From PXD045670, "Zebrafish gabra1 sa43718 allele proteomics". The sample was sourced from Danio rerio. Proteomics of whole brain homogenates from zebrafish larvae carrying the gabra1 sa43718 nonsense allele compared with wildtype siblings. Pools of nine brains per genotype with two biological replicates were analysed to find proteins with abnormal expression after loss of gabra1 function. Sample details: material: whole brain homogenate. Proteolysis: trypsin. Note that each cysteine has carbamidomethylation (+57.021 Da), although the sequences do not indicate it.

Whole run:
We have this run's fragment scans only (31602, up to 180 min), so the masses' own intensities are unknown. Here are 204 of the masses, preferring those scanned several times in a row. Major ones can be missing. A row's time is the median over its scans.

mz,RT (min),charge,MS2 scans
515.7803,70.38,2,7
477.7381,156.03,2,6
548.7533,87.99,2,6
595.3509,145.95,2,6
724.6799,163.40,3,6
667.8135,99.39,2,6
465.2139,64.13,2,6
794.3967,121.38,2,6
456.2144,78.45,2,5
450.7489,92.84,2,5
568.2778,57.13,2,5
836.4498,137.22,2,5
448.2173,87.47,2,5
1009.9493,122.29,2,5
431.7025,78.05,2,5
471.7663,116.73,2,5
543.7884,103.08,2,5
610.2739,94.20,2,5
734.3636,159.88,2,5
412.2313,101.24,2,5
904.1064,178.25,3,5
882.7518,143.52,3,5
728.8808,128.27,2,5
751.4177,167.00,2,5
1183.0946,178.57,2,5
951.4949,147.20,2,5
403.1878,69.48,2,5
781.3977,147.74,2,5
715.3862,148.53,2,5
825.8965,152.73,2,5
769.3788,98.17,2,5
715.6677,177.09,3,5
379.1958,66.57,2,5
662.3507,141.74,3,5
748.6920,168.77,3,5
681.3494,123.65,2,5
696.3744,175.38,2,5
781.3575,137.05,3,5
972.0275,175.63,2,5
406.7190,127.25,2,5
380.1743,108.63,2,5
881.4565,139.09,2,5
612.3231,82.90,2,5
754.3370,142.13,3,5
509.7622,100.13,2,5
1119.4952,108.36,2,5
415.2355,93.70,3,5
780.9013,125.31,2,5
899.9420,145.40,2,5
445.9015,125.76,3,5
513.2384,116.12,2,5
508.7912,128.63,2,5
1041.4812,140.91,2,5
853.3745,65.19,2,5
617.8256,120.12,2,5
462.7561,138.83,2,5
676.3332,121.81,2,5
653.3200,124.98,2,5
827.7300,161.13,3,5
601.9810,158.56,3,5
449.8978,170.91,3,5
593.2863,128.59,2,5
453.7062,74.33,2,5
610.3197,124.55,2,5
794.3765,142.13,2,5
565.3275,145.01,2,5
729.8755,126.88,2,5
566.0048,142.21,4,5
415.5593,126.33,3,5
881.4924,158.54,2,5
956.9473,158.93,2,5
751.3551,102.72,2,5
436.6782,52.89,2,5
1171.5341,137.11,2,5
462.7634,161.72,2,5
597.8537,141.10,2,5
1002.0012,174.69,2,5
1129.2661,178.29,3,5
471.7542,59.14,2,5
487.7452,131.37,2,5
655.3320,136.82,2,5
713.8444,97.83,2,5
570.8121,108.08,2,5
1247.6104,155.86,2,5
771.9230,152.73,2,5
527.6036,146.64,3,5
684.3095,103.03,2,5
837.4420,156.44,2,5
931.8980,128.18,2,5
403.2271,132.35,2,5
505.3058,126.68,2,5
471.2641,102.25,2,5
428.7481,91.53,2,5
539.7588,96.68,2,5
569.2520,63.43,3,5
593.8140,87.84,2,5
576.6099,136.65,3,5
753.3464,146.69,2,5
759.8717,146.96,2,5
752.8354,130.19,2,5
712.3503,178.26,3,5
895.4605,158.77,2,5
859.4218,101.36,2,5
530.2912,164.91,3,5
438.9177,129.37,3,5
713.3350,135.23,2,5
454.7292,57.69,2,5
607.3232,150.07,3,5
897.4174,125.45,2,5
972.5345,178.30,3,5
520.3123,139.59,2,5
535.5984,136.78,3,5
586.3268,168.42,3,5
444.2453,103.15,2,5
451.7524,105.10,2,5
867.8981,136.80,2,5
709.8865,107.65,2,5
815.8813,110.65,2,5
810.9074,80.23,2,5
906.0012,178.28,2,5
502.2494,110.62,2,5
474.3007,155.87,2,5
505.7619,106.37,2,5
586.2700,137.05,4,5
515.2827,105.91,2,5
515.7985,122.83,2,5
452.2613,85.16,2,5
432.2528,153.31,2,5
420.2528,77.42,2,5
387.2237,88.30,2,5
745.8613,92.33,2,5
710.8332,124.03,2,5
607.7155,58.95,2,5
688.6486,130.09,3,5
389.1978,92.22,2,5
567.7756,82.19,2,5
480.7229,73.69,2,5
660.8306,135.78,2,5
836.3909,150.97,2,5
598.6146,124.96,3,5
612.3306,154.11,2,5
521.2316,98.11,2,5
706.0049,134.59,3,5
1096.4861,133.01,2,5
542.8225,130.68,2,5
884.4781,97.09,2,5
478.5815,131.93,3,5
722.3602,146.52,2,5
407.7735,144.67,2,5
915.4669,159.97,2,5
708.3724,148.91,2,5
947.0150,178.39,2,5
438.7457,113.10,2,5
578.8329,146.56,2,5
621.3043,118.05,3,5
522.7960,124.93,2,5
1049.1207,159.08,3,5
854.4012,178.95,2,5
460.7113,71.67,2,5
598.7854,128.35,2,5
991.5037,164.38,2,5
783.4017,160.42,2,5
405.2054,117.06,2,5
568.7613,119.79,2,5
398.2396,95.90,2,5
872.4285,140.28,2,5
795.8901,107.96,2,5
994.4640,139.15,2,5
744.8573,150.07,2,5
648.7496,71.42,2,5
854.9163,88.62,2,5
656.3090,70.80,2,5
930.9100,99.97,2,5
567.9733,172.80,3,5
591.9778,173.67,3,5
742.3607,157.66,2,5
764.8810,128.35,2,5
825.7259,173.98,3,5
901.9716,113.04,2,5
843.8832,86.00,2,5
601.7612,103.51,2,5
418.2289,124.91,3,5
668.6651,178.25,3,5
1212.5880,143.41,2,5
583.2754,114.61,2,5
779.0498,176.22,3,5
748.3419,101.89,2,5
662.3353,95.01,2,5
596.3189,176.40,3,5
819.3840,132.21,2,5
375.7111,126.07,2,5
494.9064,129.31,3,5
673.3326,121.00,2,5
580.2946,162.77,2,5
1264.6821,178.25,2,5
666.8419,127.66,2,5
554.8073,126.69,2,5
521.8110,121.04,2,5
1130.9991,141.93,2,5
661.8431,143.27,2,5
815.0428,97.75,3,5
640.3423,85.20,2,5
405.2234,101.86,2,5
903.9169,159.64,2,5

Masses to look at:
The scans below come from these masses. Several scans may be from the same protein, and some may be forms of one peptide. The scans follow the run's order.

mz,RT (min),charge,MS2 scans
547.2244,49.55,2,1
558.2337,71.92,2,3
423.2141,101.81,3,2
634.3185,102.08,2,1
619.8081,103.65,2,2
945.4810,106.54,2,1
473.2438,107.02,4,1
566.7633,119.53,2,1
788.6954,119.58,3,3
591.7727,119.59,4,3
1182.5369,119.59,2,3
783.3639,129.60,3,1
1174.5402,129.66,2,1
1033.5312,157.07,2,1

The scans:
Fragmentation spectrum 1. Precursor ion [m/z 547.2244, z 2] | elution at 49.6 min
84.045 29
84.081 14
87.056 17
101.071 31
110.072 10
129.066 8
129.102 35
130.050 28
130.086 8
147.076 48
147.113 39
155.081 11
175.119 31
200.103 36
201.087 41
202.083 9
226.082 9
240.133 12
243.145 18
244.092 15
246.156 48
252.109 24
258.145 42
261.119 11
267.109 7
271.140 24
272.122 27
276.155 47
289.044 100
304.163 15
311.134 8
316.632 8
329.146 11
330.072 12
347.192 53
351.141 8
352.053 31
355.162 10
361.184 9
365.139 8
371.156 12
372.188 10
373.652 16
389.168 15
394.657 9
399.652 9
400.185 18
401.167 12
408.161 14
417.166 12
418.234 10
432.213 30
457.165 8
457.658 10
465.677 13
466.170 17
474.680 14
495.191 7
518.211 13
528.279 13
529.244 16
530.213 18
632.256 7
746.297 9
Fragment annotation:
147.076	y1 +Q
261.119	y2 +N
252.109	b2 +NH
389.168	b3 +H
518.211	b4 +E
632.256	b5 +N
316.632	b5^2
746.297	b6 +N
373.652	b6^2
417.166	b7^2 +S
129.066	y1-H2O
130.050	y1-NH3
244.092	y2-NH3
371.156	b3-H2O
365.139	b6-NH3^2
408.161	b7-H2O^2
465.677	b8-NH3^2
87.056	a1
495.191	int. HENN
84.045	Imm-E-H2O
101.071	Imm-Q
110.072	Imm-H
Sequences that fit: {"NHHENNSNQ": 0.99}

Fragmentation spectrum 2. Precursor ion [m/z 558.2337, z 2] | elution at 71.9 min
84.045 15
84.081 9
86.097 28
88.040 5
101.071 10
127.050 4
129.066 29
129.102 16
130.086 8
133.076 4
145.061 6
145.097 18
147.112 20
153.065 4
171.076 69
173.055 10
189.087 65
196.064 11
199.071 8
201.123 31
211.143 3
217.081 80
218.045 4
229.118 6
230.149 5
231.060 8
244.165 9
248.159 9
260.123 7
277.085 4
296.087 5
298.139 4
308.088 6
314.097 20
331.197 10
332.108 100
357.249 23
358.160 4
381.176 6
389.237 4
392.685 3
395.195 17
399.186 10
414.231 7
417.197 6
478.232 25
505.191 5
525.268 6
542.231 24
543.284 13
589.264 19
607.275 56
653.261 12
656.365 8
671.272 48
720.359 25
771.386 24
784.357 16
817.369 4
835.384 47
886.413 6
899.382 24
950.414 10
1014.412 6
Fragment annotation:
147.112	y1 +K
248.159	y2 +T
395.195	y3 +M(ox)
542.231	y4 +M(ox)
671.272	y5 +E
784.357	y6 +I
392.685	y6^2
899.382	y7 +D
1014.412	y8 +D
217.081	b2 +TD
332.108	b3 +D
129.102	y1-H2O
130.086	y1-NH3
230.149	y2-H2O
331.197	y3-CH4SO
478.232	y4-CH4SO
607.275	y5-CH4SO
653.261	y5-H2O
720.359	y6-CH4SO
835.384	y7-CH4SO
950.414	y8-CH4SO
199.071	b2-H2O
314.097	b3-H2O
189.087	a2
201.123	int. DI-CO
229.118	int. DI
231.060	int. DD
277.085	int. EM(ox)
358.160	int. DIE
505.191	int. DIEM(ox)
84.045	Imm-E-H2O
84.081	Imm-K-NH3
86.097	Imm-L/I
88.040	Imm-D
Sequences that fit: {"TDDIEM(ox)M(ox)TK": 0.99}

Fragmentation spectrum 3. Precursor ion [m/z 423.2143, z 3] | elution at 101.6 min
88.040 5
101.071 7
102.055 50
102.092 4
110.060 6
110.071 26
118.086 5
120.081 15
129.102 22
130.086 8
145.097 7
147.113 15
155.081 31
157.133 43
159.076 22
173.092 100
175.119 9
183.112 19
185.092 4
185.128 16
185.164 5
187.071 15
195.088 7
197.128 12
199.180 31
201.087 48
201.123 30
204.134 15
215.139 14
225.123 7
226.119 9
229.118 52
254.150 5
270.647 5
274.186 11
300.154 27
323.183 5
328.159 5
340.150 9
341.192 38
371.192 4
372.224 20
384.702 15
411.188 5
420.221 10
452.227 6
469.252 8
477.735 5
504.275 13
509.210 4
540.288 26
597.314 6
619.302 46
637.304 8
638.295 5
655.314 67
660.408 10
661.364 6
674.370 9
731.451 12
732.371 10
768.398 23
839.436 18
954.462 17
Fragment annotation:
147.113	y1 +K
204.134	y2 +G
341.192	y3 +H
469.252	y4 +Q
540.288	y5 +A
270.647	y5^2
655.314	y6 +D
328.159	y6^2
768.398	y7 +L
384.702	y7^2
839.436	y8 +A
420.221	y8^2
954.462	y9 +D
477.735	y9^2
201.087	b2 +AE
129.102	y1-H2O
130.086	y1-NH3
323.183	y3-H2O
452.227	y4-NH3
637.304	y6-H2O
411.188	b4-H2O
173.092	a2
157.133	int. AL-CO
159.076	int. DA-CO
185.128	int. AL
187.071	int. DA
195.088	int. HG
201.123	int. LD-CO
229.118	int. LD
300.154	int. LDA
371.192	int. ALDA
88.040	Imm-D
101.071	Imm-Q
102.055	Imm-E
110.071	Imm-H
Sequences that fit: {"AELDALDAQHGK": 0.99}

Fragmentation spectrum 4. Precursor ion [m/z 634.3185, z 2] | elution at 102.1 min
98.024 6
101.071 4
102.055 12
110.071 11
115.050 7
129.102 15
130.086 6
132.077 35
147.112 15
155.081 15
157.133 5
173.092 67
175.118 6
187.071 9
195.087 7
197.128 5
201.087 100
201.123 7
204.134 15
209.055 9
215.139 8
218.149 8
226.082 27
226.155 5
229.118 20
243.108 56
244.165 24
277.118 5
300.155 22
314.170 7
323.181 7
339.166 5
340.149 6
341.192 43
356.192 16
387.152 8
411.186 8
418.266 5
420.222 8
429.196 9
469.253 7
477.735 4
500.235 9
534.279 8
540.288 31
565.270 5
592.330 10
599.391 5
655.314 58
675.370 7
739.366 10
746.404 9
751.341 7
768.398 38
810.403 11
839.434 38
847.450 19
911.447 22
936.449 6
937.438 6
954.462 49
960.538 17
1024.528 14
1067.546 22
Same neutral mass as scan 3, at another charge and at about the same time. Shared peaks include that scan's y4, y5, y6, y7, y8, y8^2, y9 and y9^2.
Fragment annotation:
147.112	y1 +K
204.134	y2 +G
341.192	y3 +H
469.253	y4 +Q
540.288	y5 +A
655.314	y6 +D
768.398	y7 +L
839.434	y8 +A
420.222	y8^2
954.462	y9 +D
477.735	y9^2
1067.546	y10 +L
534.279	y10^2
201.087	b2 +AE
314.170	b3 +L
429.196	b4 +D
500.235	b5 +A
129.102	y1-H2O
130.086	y1-NH3
323.181	y3-H2O
936.449	y9-H2O
937.438	y9-NH3
411.186	b4-H2O
173.092	a2
187.071	int. DA
195.087	int. HG
201.123	int. LD-CO
229.118	int. LD
300.155	int. LDA
101.071	Imm-Q
102.055	Imm-E
110.071	Imm-H
Sequences that fit: {"AELDALDAQHGK": 0.99}

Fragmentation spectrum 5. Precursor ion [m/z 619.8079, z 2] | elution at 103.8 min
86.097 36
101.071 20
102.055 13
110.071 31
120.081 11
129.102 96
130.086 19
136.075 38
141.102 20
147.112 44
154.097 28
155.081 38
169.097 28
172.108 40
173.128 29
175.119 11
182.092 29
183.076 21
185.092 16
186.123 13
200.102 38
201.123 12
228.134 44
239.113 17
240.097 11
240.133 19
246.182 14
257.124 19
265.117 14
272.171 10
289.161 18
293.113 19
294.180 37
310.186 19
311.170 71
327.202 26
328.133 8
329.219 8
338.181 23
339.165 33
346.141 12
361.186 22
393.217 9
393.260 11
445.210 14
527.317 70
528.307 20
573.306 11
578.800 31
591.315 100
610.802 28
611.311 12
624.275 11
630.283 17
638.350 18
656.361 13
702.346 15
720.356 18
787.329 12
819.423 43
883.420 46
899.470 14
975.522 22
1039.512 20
Fragment annotation:
147.112	y1 +K
246.182	y2 +V
393.217	y3 +M(ox)
591.315	y5 +PT
720.356	y6 +E
883.420	y7 +Y
1039.512	y9 +GV
200.102	b2 +QA
257.124	b3 +G
129.102	y1-H2O
130.086	y1-NH3
329.219	y3-CH4SO
527.317	y5-CH4SO
573.306	y5-H2O
656.361	y6-CH4SO
702.346	y6-H2O
819.423	y7-CH4SO
182.092	b2-H2O
183.076	b2-NH3
239.113	b3-H2O
240.097	b3-NH3
338.181	b4-H2O
339.165	b4-NH3
630.283	b6-H2O
101.071	a1
172.108	a2
610.802	precursor-H2O^2
228.134	int. AGV
328.133	int. PTM(ox)-H2O
346.141	int. PTM(ox)
445.210	int. PTM(ox)V
102.055	Imm-E
136.075	Imm-Y
Sequences that fit: {"QAGVYEPTM(ox)VK": 0.99}

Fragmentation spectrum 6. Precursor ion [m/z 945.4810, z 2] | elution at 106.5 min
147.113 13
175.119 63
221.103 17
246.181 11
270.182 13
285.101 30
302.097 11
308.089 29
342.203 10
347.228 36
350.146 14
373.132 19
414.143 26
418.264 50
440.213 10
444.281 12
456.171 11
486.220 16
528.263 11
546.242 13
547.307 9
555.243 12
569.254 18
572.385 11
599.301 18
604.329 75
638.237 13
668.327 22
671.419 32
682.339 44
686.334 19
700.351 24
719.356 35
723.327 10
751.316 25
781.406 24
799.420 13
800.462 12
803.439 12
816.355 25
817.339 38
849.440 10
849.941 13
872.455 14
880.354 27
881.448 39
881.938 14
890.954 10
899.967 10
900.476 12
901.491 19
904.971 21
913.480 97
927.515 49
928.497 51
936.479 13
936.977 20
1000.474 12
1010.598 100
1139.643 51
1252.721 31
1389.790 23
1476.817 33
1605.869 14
Fragment annotation:
147.113	y1 +K
347.228	y3 +LS
444.281	y4 +P
671.419	y6 +AR
800.462	y7 +E
1010.598	y9 +PI
1139.643	y10 +E
1252.721	y11 +L
1389.790	y12 +H
1476.817	y13 +S
1605.869	y14 +E
803.439	y14^2
285.101	b2 +M(ox)H
414.143	b3 +E
638.237	b5 +SH
751.316	b6 +L
880.354	b7 +E
221.103	b2-CH4SO
350.146	b3-CH4SO
723.327	a6
913.480	precursor-CH4SO^2
936.479	precursor-H2O^2
936.977	precursor-NH3^2
Sequences that fit: {"M(ox)HESHLEPIEARPLSK": 0.99}

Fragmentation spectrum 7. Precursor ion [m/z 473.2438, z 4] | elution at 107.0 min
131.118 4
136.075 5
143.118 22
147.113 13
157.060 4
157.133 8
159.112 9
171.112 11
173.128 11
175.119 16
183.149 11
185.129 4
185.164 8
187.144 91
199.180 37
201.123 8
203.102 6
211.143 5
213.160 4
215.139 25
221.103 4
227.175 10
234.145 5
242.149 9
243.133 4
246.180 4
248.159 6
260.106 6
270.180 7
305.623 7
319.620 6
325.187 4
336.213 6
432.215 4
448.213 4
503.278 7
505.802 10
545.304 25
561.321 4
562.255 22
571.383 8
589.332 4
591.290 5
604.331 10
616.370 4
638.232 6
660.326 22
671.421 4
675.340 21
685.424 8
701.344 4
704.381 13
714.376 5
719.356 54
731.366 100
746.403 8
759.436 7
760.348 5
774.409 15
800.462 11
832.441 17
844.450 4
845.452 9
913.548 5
The same neutral mass as scan 6, in a different charge state and at about the same time. Recurring here: that scan's b5, y1, y6 and y7.
Fragment annotation:
147.113	y1 +K
234.145	y2 +S
671.421	y6
336.213	y6^2
800.462	y7 +E
913.548	y8 +I
505.802	y9^2 +P
638.232	b5
319.620	b5^2
561.321	y10-H2O^2
221.103	b2-CH4SO
Sequences that fit: {"M(ox)HESHLEPIEARPLSK": 0.90}
Probable second peptide in the scan: GIVINTGDR (2+, m/z 472.76): b2 171.112, y1 175.119, b3 270.180, y4 448.213, y5 562.255, y6 675.340, y7 774.409

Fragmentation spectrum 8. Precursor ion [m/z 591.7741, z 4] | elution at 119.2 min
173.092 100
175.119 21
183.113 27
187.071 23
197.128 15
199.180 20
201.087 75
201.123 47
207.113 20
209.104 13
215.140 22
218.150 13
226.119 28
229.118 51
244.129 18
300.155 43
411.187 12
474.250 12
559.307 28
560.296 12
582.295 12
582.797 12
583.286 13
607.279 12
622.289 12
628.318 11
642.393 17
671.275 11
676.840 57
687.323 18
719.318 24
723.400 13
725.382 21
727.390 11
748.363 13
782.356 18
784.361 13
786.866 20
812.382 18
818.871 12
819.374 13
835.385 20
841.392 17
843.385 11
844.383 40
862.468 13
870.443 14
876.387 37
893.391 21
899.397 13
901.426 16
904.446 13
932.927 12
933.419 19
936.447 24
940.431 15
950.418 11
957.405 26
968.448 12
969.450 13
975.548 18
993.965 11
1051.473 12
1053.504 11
Relative to scan 2, the neutral mass is about 1248.61 Da heavier. The peaks in common include that scan's y5, y6 and y7.
Fragment annotation:
671.275	y5
784.361	y6 +I
899.397	y7 +D
622.289	y10^2 +KTD
719.318	y12^2 +HG
818.871	y14^2 +AQ
876.387	y15^2 +D
932.927	y16^2 +L
968.448	y17^2 +A
201.087	b2 +AE
607.279	y5-CH4SO
835.385	y7-CH4SO
950.418	y8-CH4SO
687.323	y12-CH4SO^2
844.383	y15-CH4SO^2
936.447	y17-CH4SO^2
411.187	b4-H2O
782.356	b15-NH3^2
173.092	a2
300.155	int. LDA
819.374	y14^2 13C
Sequences that fit: {"AELDALDAQHGKTDDIEM(ox)M(ox)TK": 0.99}

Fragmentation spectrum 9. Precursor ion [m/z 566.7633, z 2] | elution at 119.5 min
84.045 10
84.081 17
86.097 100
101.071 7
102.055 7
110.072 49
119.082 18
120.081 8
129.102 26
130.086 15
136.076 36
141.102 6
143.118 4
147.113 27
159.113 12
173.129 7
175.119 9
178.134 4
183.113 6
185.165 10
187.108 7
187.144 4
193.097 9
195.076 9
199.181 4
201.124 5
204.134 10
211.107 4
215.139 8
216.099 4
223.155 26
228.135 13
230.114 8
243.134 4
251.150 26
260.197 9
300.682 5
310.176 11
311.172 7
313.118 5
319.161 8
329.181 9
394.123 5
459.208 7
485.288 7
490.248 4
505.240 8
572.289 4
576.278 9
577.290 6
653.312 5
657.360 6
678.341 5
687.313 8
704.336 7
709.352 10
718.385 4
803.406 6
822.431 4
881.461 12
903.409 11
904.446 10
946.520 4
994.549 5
Fragment annotation:
147.113	y1 +K
260.197	y2 +L
490.248	y4 +DD
653.312	y5 +Y
903.409	y7 +SY
230.114	b2 +TQ
129.102	y1-H2O
130.086	y1-NH3
394.123	int. YDD
84.045	Imm-Q-NH3
84.081	Imm-K-NH3
86.097	Imm-L/I
101.071	Imm-Q
136.076	Imm-Y
Sequences that fit: {"TQSYYDDLK": 0.99}
Probable second peptide in the scan: INTVQAWDGK (2+, m/z 566.29): y2 204.134, b2 228.135, y3 319.161, b3 329.181, y4 505.240, y5 576.278, y6 704.336, y7 803.406, y8 904.446

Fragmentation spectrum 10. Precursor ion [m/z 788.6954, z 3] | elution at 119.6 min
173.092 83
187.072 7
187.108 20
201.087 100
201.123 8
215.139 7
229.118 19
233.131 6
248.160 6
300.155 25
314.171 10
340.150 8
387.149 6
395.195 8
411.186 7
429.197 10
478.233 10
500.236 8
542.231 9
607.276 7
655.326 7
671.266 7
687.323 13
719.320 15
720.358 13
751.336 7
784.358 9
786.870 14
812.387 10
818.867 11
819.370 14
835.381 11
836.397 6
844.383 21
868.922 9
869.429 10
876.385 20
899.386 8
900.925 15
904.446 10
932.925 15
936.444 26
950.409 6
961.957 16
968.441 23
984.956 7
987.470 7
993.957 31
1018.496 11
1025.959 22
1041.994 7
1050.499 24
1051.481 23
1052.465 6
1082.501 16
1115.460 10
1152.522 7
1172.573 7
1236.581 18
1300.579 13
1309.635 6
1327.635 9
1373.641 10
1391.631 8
Same neutral mass as scan 8, at another charge and at about the same time. Recurring here: scan 8's y5, y6, y7, y12^2, y14^2, y15^2, y16^2 and y17^2.
Fragment annotation:
248.160	y2 +TK
395.195	y3 +M(ox)
542.231	y4 +M(ox)
671.266	y5 +E
784.358	y6 +I
899.386	y7 +D
1115.460	y9 +TD
1300.579	y11 +GK
719.320	y12^2 +H
818.867	y14^2 +AQ
876.385	y15^2 +D
932.925	y16^2 +L
968.441	y17^2 +A
1025.959	y18^2 +D
1082.501	y19^2 +L
201.087	b2 +AE
314.171	b3 +L
429.197	b4 +D
500.236	b5 +A
478.233	y4-CH4SO
607.276	y5-CH4SO
720.358	y6-CH4SO
835.381	y7-CH4SO
950.409	y8-CH4SO
1236.581	y11-CH4SO
1373.641	y12-CH4SO
687.323	y12-CH4SO^2
786.870	y14-CH4SO^2
844.383	y15-CH4SO^2
900.925	y16-CH4SO^2
936.444	y17-CH4SO^2
993.957	y18-CH4SO^2
1050.499	y19-CH4SO^2
411.186	b4-H2O
173.092	a2
187.072	int. DA
201.123	int. LD-CO
229.118	int. LD
300.155	int. LDA
819.370	y14^2 13C
Sequences that fit: {"AELDALDAQHGKTDDIEM(ox)M(ox)TK": 0.99}

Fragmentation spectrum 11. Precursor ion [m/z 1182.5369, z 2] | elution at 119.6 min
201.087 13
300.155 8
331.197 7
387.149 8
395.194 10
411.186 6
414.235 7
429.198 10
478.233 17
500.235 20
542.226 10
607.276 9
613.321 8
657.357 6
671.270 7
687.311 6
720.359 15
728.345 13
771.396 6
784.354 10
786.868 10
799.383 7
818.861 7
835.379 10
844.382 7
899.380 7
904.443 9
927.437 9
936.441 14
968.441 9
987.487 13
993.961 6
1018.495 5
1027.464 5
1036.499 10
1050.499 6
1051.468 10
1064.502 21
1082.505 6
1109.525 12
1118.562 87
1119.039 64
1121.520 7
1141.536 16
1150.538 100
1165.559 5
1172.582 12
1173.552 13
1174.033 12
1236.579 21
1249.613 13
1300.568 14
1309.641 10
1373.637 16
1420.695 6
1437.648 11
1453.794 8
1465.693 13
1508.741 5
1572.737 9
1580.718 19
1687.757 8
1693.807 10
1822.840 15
The same neutral mass as scan 10, at another charge and at about the same time. Recurring here: scan 10's y4, y5, y6, y7, y11, y14^2, y17^2 and y19^2.
Fragment annotation:
395.194	y3 +M(ox)TK
542.226	y4 +M(ox)
671.270	y5 +E
784.354	y6 +I
899.380	y7 +D
1300.568	y11
1437.648	y12 +H
818.861	y14^2 +AQ
968.441	y17^2 +ALD
1082.505	y19^2 +LD
201.087	b2 +AE
429.198	b4 +LD
500.235	b5 +A
613.321	b6 +L
728.345	b7 +D
799.383	b8 +A
927.437	b9 +Q
1064.502	b10 +H
1121.520	b11 +G
1249.613	b12 +K
1465.693	b14 +TD
1580.718	b15 +D
1693.807	b16 +I
1822.840	b17 +E
331.197	y3-CH4SO
478.233	y4-CH4SO
607.276	y5-CH4SO
720.359	y6-CH4SO
835.379	y7-CH4SO
1236.579	y11-CH4SO
1373.637	y12-CH4SO
1572.737	y14-CH4SO
786.868	y14-CH4SO^2
1687.757	y15-CH4SO
936.441	y17-CH4SO^2
1050.499	y19-CH4SO^2
411.186	b4-H2O
1036.499	a10
1150.538	precursor-CH4SO^2
1174.033	precursor-NH3^2
300.155	int. LDA
Sequences that fit: {"AELDALDAQHGKTDDIEM(ox)M(ox)TK": 0.99}

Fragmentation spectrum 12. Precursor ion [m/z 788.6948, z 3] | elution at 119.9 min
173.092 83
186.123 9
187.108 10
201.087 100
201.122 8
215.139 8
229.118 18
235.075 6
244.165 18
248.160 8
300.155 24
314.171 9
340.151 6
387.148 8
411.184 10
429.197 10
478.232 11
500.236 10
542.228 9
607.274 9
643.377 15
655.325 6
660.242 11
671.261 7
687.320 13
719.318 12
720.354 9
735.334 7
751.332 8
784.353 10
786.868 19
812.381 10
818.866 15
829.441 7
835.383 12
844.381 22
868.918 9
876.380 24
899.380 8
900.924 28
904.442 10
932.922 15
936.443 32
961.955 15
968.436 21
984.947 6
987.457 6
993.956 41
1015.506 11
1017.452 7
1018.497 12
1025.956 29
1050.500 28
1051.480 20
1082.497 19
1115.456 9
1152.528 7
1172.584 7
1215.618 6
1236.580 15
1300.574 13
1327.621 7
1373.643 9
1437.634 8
The same precursor as scan 10 and at about the same time. Recurring here: scan 10's y11, y12^2, y14^2, y15^2, y16^2, y17^2, y18^2 and y19^2.
Fragment annotation:
248.160	y2 +TK
542.228	y4 +M(ox)M(ox)
784.353	y6 +IE
899.380	y7 +D
1115.456	y9 +TD
1300.574	y11 +GK
1437.634	y12 +H
719.318	y12^2
818.866	y14^2 +AQ
876.380	y15^2 +D
932.922	y16^2 +L
968.436	y17^2 +A
1025.956	y18^2 +D
1082.497	y19^2 +L
201.087	b2 +AE
314.171	b3 +L
429.197	b4 +D
500.236	b5 +A
478.232	y4-CH4SO
607.274	y5-CH4SO
720.354	y6-CH4SO
835.383	y7-CH4SO
1236.580	y11-CH4SO
687.320	y12-CH4SO^2
786.868	y14-CH4SO^2
844.381	y15-CH4SO^2
900.924	y16-CH4SO^2
936.443	y17-CH4SO^2
993.956	y18-CH4SO^2
1050.500	y19-CH4SO^2
411.184	b4-H2O
173.092	a2
186.123	int. GK
201.122	int. LD-CO
229.118	int. LD
300.155	int. LDA
Sequences that fit: {"AELDALDAQHGKTDDIEM(ox)M(ox)TK": 0.99}

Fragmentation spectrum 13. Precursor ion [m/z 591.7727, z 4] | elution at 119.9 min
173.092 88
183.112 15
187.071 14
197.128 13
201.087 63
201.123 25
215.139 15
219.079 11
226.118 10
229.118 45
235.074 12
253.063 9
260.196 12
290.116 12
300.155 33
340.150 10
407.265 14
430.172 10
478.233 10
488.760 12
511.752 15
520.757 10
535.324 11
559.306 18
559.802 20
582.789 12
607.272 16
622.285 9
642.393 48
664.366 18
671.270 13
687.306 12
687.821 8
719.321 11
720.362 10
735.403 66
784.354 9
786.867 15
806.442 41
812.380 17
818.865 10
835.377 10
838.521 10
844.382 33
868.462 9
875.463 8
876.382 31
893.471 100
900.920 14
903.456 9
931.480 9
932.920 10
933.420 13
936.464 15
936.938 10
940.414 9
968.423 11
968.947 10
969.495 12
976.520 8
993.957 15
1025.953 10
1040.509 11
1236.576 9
The same neutral mass as scan 12, at another charge and at about the same time. Recurring here: scan 12's b2, y6, y12^2, y14^2, y15^2, y16^2 and y18^2.
Fragment annotation:
671.270	y5
784.354	y6 +I
622.285	y10^2
719.321	y12^2 +HG
818.865	y14^2 +AQ
876.382	y15^2 +D
932.920	y16^2 +L
1025.953	y18^2 +DA
201.087	b2 +AE
478.233	y4-CH4SO
607.272	y5-CH4SO
720.362	y6-CH4SO
1236.576	y11-CH4SO
786.867	y14-CH4SO^2
844.382	y15-CH4SO^2
900.920	y16-CH4SO^2
993.957	y18-CH4SO^2
173.092	a2
300.155	int. LDA
933.420	y16^2 13C
Sequences that fit: {"AELDALDAQHGKTDDIEM(ox)M(ox)TK": 0.90}

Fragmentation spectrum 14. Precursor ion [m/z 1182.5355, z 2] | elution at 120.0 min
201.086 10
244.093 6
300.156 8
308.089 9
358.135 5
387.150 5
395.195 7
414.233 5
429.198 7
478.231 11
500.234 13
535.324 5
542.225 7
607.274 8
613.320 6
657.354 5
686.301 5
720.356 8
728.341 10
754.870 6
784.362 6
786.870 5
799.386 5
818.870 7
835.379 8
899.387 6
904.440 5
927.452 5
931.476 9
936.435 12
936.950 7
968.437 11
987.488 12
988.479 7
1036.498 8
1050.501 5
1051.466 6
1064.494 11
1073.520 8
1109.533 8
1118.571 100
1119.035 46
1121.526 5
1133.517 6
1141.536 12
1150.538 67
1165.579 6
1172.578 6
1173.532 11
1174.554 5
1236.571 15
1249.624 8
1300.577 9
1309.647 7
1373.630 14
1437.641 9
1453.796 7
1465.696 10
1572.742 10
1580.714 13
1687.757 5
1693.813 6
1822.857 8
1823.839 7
Same precursor as scan 11 and at about the same time. Recurring here: scan 11's y3, y4, y6, y7, y11, y12, y14^2 and y17^2.
Fragment annotation:
395.195	y3 +M(ox)TK
542.225	y4 +M(ox)
784.362	y6 +IE
899.387	y7 +D
1300.577	y11
1437.641	y12 +H
818.870	y14^2 +AQ
968.437	y17^2 +ALD
201.086	b2 +AE
429.198	b4 +LD
500.234	b5 +A
613.320	b6 +L
728.341	b7 +D
799.386	b8 +A
927.452	b9 +Q
1064.494	b10 +H
1121.526	b11 +G
1249.624	b12 +K
1465.696	b14 +TD
1580.714	b15 +D
1693.813	b16 +I
1822.857	b17 +E
478.231	y4-CH4SO
607.274	y5-CH4SO
720.356	y6-CH4SO
1051.466	y9-CH4SO
1373.630	y12-CH4SO
1572.742	y14-CH4SO
786.870	y14-CH4SO^2
1687.757	y15-CH4SO
1150.538	precursor-CH4SO^2
1173.532	precursor-H2O^2
300.156	int. LDA
Sequences that fit: {"AELDALDAQHGKTDDIEM(ox)M(ox)TK": 0.99}

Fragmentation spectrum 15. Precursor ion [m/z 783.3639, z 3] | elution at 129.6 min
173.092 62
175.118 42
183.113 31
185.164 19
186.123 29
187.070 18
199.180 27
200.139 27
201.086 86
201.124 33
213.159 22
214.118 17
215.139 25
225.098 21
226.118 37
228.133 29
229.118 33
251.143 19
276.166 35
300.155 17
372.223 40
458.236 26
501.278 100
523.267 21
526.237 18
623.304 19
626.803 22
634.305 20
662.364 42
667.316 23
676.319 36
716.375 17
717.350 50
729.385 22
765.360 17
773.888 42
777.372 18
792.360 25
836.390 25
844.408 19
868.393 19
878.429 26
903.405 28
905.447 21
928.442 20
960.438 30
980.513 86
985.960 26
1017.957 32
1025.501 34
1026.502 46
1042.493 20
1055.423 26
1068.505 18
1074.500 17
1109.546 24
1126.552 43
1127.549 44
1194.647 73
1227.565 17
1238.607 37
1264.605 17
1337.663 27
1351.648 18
Fragment annotation:
526.237	y4
1227.565	y10
868.393	y15^2
960.438	y17^2 +AL
1017.957	y18^2 +D
1074.500	y19^2 +L
201.086	b2 +AE
836.390	y15-CH4SO^2
928.442	y17-CH4SO^2
985.960	y18-CH4SO^2
1042.493	y19-CH4SO^2
667.316	b13-NH3^2
903.405	b17-NH3^2
173.092	a2
Sequences that fit: {"AELDALDAQHGKTDDIEM(ox)MTK": 0.45, "AELDALDAQHGKTDDIEMM(ox)TK": 0.45}
Too few site-determining ions to place the modification firmly.

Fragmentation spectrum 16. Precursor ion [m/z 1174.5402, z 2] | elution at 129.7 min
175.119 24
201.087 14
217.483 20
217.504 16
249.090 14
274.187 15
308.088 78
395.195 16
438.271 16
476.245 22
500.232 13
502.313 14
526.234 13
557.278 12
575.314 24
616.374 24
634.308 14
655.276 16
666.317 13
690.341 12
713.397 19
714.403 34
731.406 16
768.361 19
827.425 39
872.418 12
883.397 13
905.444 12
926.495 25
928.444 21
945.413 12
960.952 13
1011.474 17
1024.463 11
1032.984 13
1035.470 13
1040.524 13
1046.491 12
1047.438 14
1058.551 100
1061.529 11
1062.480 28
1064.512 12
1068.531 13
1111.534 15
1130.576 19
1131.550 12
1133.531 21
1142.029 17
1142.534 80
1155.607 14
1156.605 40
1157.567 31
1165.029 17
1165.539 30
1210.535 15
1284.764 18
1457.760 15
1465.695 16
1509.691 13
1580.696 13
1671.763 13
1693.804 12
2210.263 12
Relative to scan 14, this peptide measures about 15.99 Da lighter. Shared peaks include scan 14's b2, b5, b10, b14, b15, b16 and y3. Shifted by that mass: scan 14's y4 to 526.234, y6 to 768.361, y7 to 883.397.
Fragment annotation:
395.195	y3 +M(ox)TK
526.234	y4 +M
655.276	y5 +E
768.361	y6 +I
883.397	y7 +D
201.087	b2 +AE
500.232	b5 +LDA
1064.512	b10
1465.695	b14
1580.696	b15 +D
1693.804	b16 +I
1035.470	y9-CH4SO
1210.535	y10-NH3
1671.763	y15-CH4SO
1046.491	b10-H2O
1142.534	precursor-CH4SO^2
1165.539	precursor-H2O^2
Sequences that fit: {"AELDALDAQHGKTDDIEMM(ox)TK": 0.85}

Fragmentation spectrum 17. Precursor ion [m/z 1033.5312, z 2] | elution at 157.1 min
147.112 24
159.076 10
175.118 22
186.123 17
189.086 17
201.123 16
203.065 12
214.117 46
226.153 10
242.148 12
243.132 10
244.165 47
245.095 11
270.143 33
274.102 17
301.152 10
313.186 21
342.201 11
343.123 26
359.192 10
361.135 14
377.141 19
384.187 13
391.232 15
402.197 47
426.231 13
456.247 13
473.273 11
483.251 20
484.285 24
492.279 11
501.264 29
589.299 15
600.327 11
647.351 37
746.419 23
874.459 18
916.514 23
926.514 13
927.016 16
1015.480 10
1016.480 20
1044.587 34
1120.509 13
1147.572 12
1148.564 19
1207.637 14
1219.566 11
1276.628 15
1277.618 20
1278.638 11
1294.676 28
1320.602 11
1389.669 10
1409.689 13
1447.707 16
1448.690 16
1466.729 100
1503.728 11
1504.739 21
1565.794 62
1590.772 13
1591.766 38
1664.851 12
Fragment annotation:
147.112	y1 +K
484.285	y4 +HLS
647.351	y5 +Y
746.419	y6 +V
916.514	y8 +GI
1044.587	y10 +GA
1207.637	y11 +Y
1294.676	y12 +S
1409.689	y13 +D
1466.729	y14 +G
1565.794	y15 +V
1664.851	y16 +V
189.086	b2 +TS
402.197	b4 +VN
501.264	b5 +V
600.327	b6 +V
1448.690	y14-H2O
270.143	b3-H2O
384.187	b4-H2O
483.251	b5-H2O
473.273	a5
186.123	int. VN-CO
201.123	int. LS
214.117	int. VN
242.148	int. AGI
301.152	int. SVN
313.186	int. VNV
Sequences that fit: {"TSVNVVGDSYGAGIVYHLSK": 0.99}
Probable second peptide in the scan: SDASLSGGIENQEGNLTFPK (2+, m/z 1032.50): b2 203.065, y2 244.165, b3 274.102, b4 361.135, y3 391.232, y4 492.279, y10 1147.572, y14 1503.728, y15 1590.772

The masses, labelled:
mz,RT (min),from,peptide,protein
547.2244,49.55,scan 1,NHHENNSNQ,slc1a2b
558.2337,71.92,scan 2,TDDIEM(ox)M(ox)TK,slc1a2b
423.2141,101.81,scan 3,AELDALDAQHGK,slc1a2b
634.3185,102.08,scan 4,AELDALDAQHGK,slc1a2b
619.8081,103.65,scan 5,QAGVYEPTM(ox)VK,tcp1
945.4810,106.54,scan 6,M(ox)HESHLEPIEARPLSK,slc1a2b
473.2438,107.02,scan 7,M(ox)HESHLEPIEARPLSK,slc1a2b
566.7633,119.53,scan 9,TQSYYDDLK,slc1a2b
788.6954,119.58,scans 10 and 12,AELDALDAQHGKTDDIEM(ox)M(ox)TK,slc1a2b
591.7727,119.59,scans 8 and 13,AELDALDAQHGKTDDIEM(ox)M(ox)TK,slc1a2b
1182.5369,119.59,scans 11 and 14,AELDALDAQHGKTDDIEM(ox)M(ox)TK,slc1a2b
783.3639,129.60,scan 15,AELDALDAQHGKTDDIEM(ox)MTK (site uncertain),slc1a2b
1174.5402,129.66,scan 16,AELDALDAQHGKTDDIEMM(ox)TK,slc1a2b
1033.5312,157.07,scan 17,TSVNVVGDSYGAGIVYHLSK,slc1a2b

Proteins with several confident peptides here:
- Scans 1, 2, 3, 4, 6, 7, 8, 9, 10, 11, 12, 13, 14, 15, 16 and 17: 7 peptides of Amino acid transporter (slc1a2b, A0A8N7UZX7). These scans cover residues 10-25 and 465-523 of its 562 residues.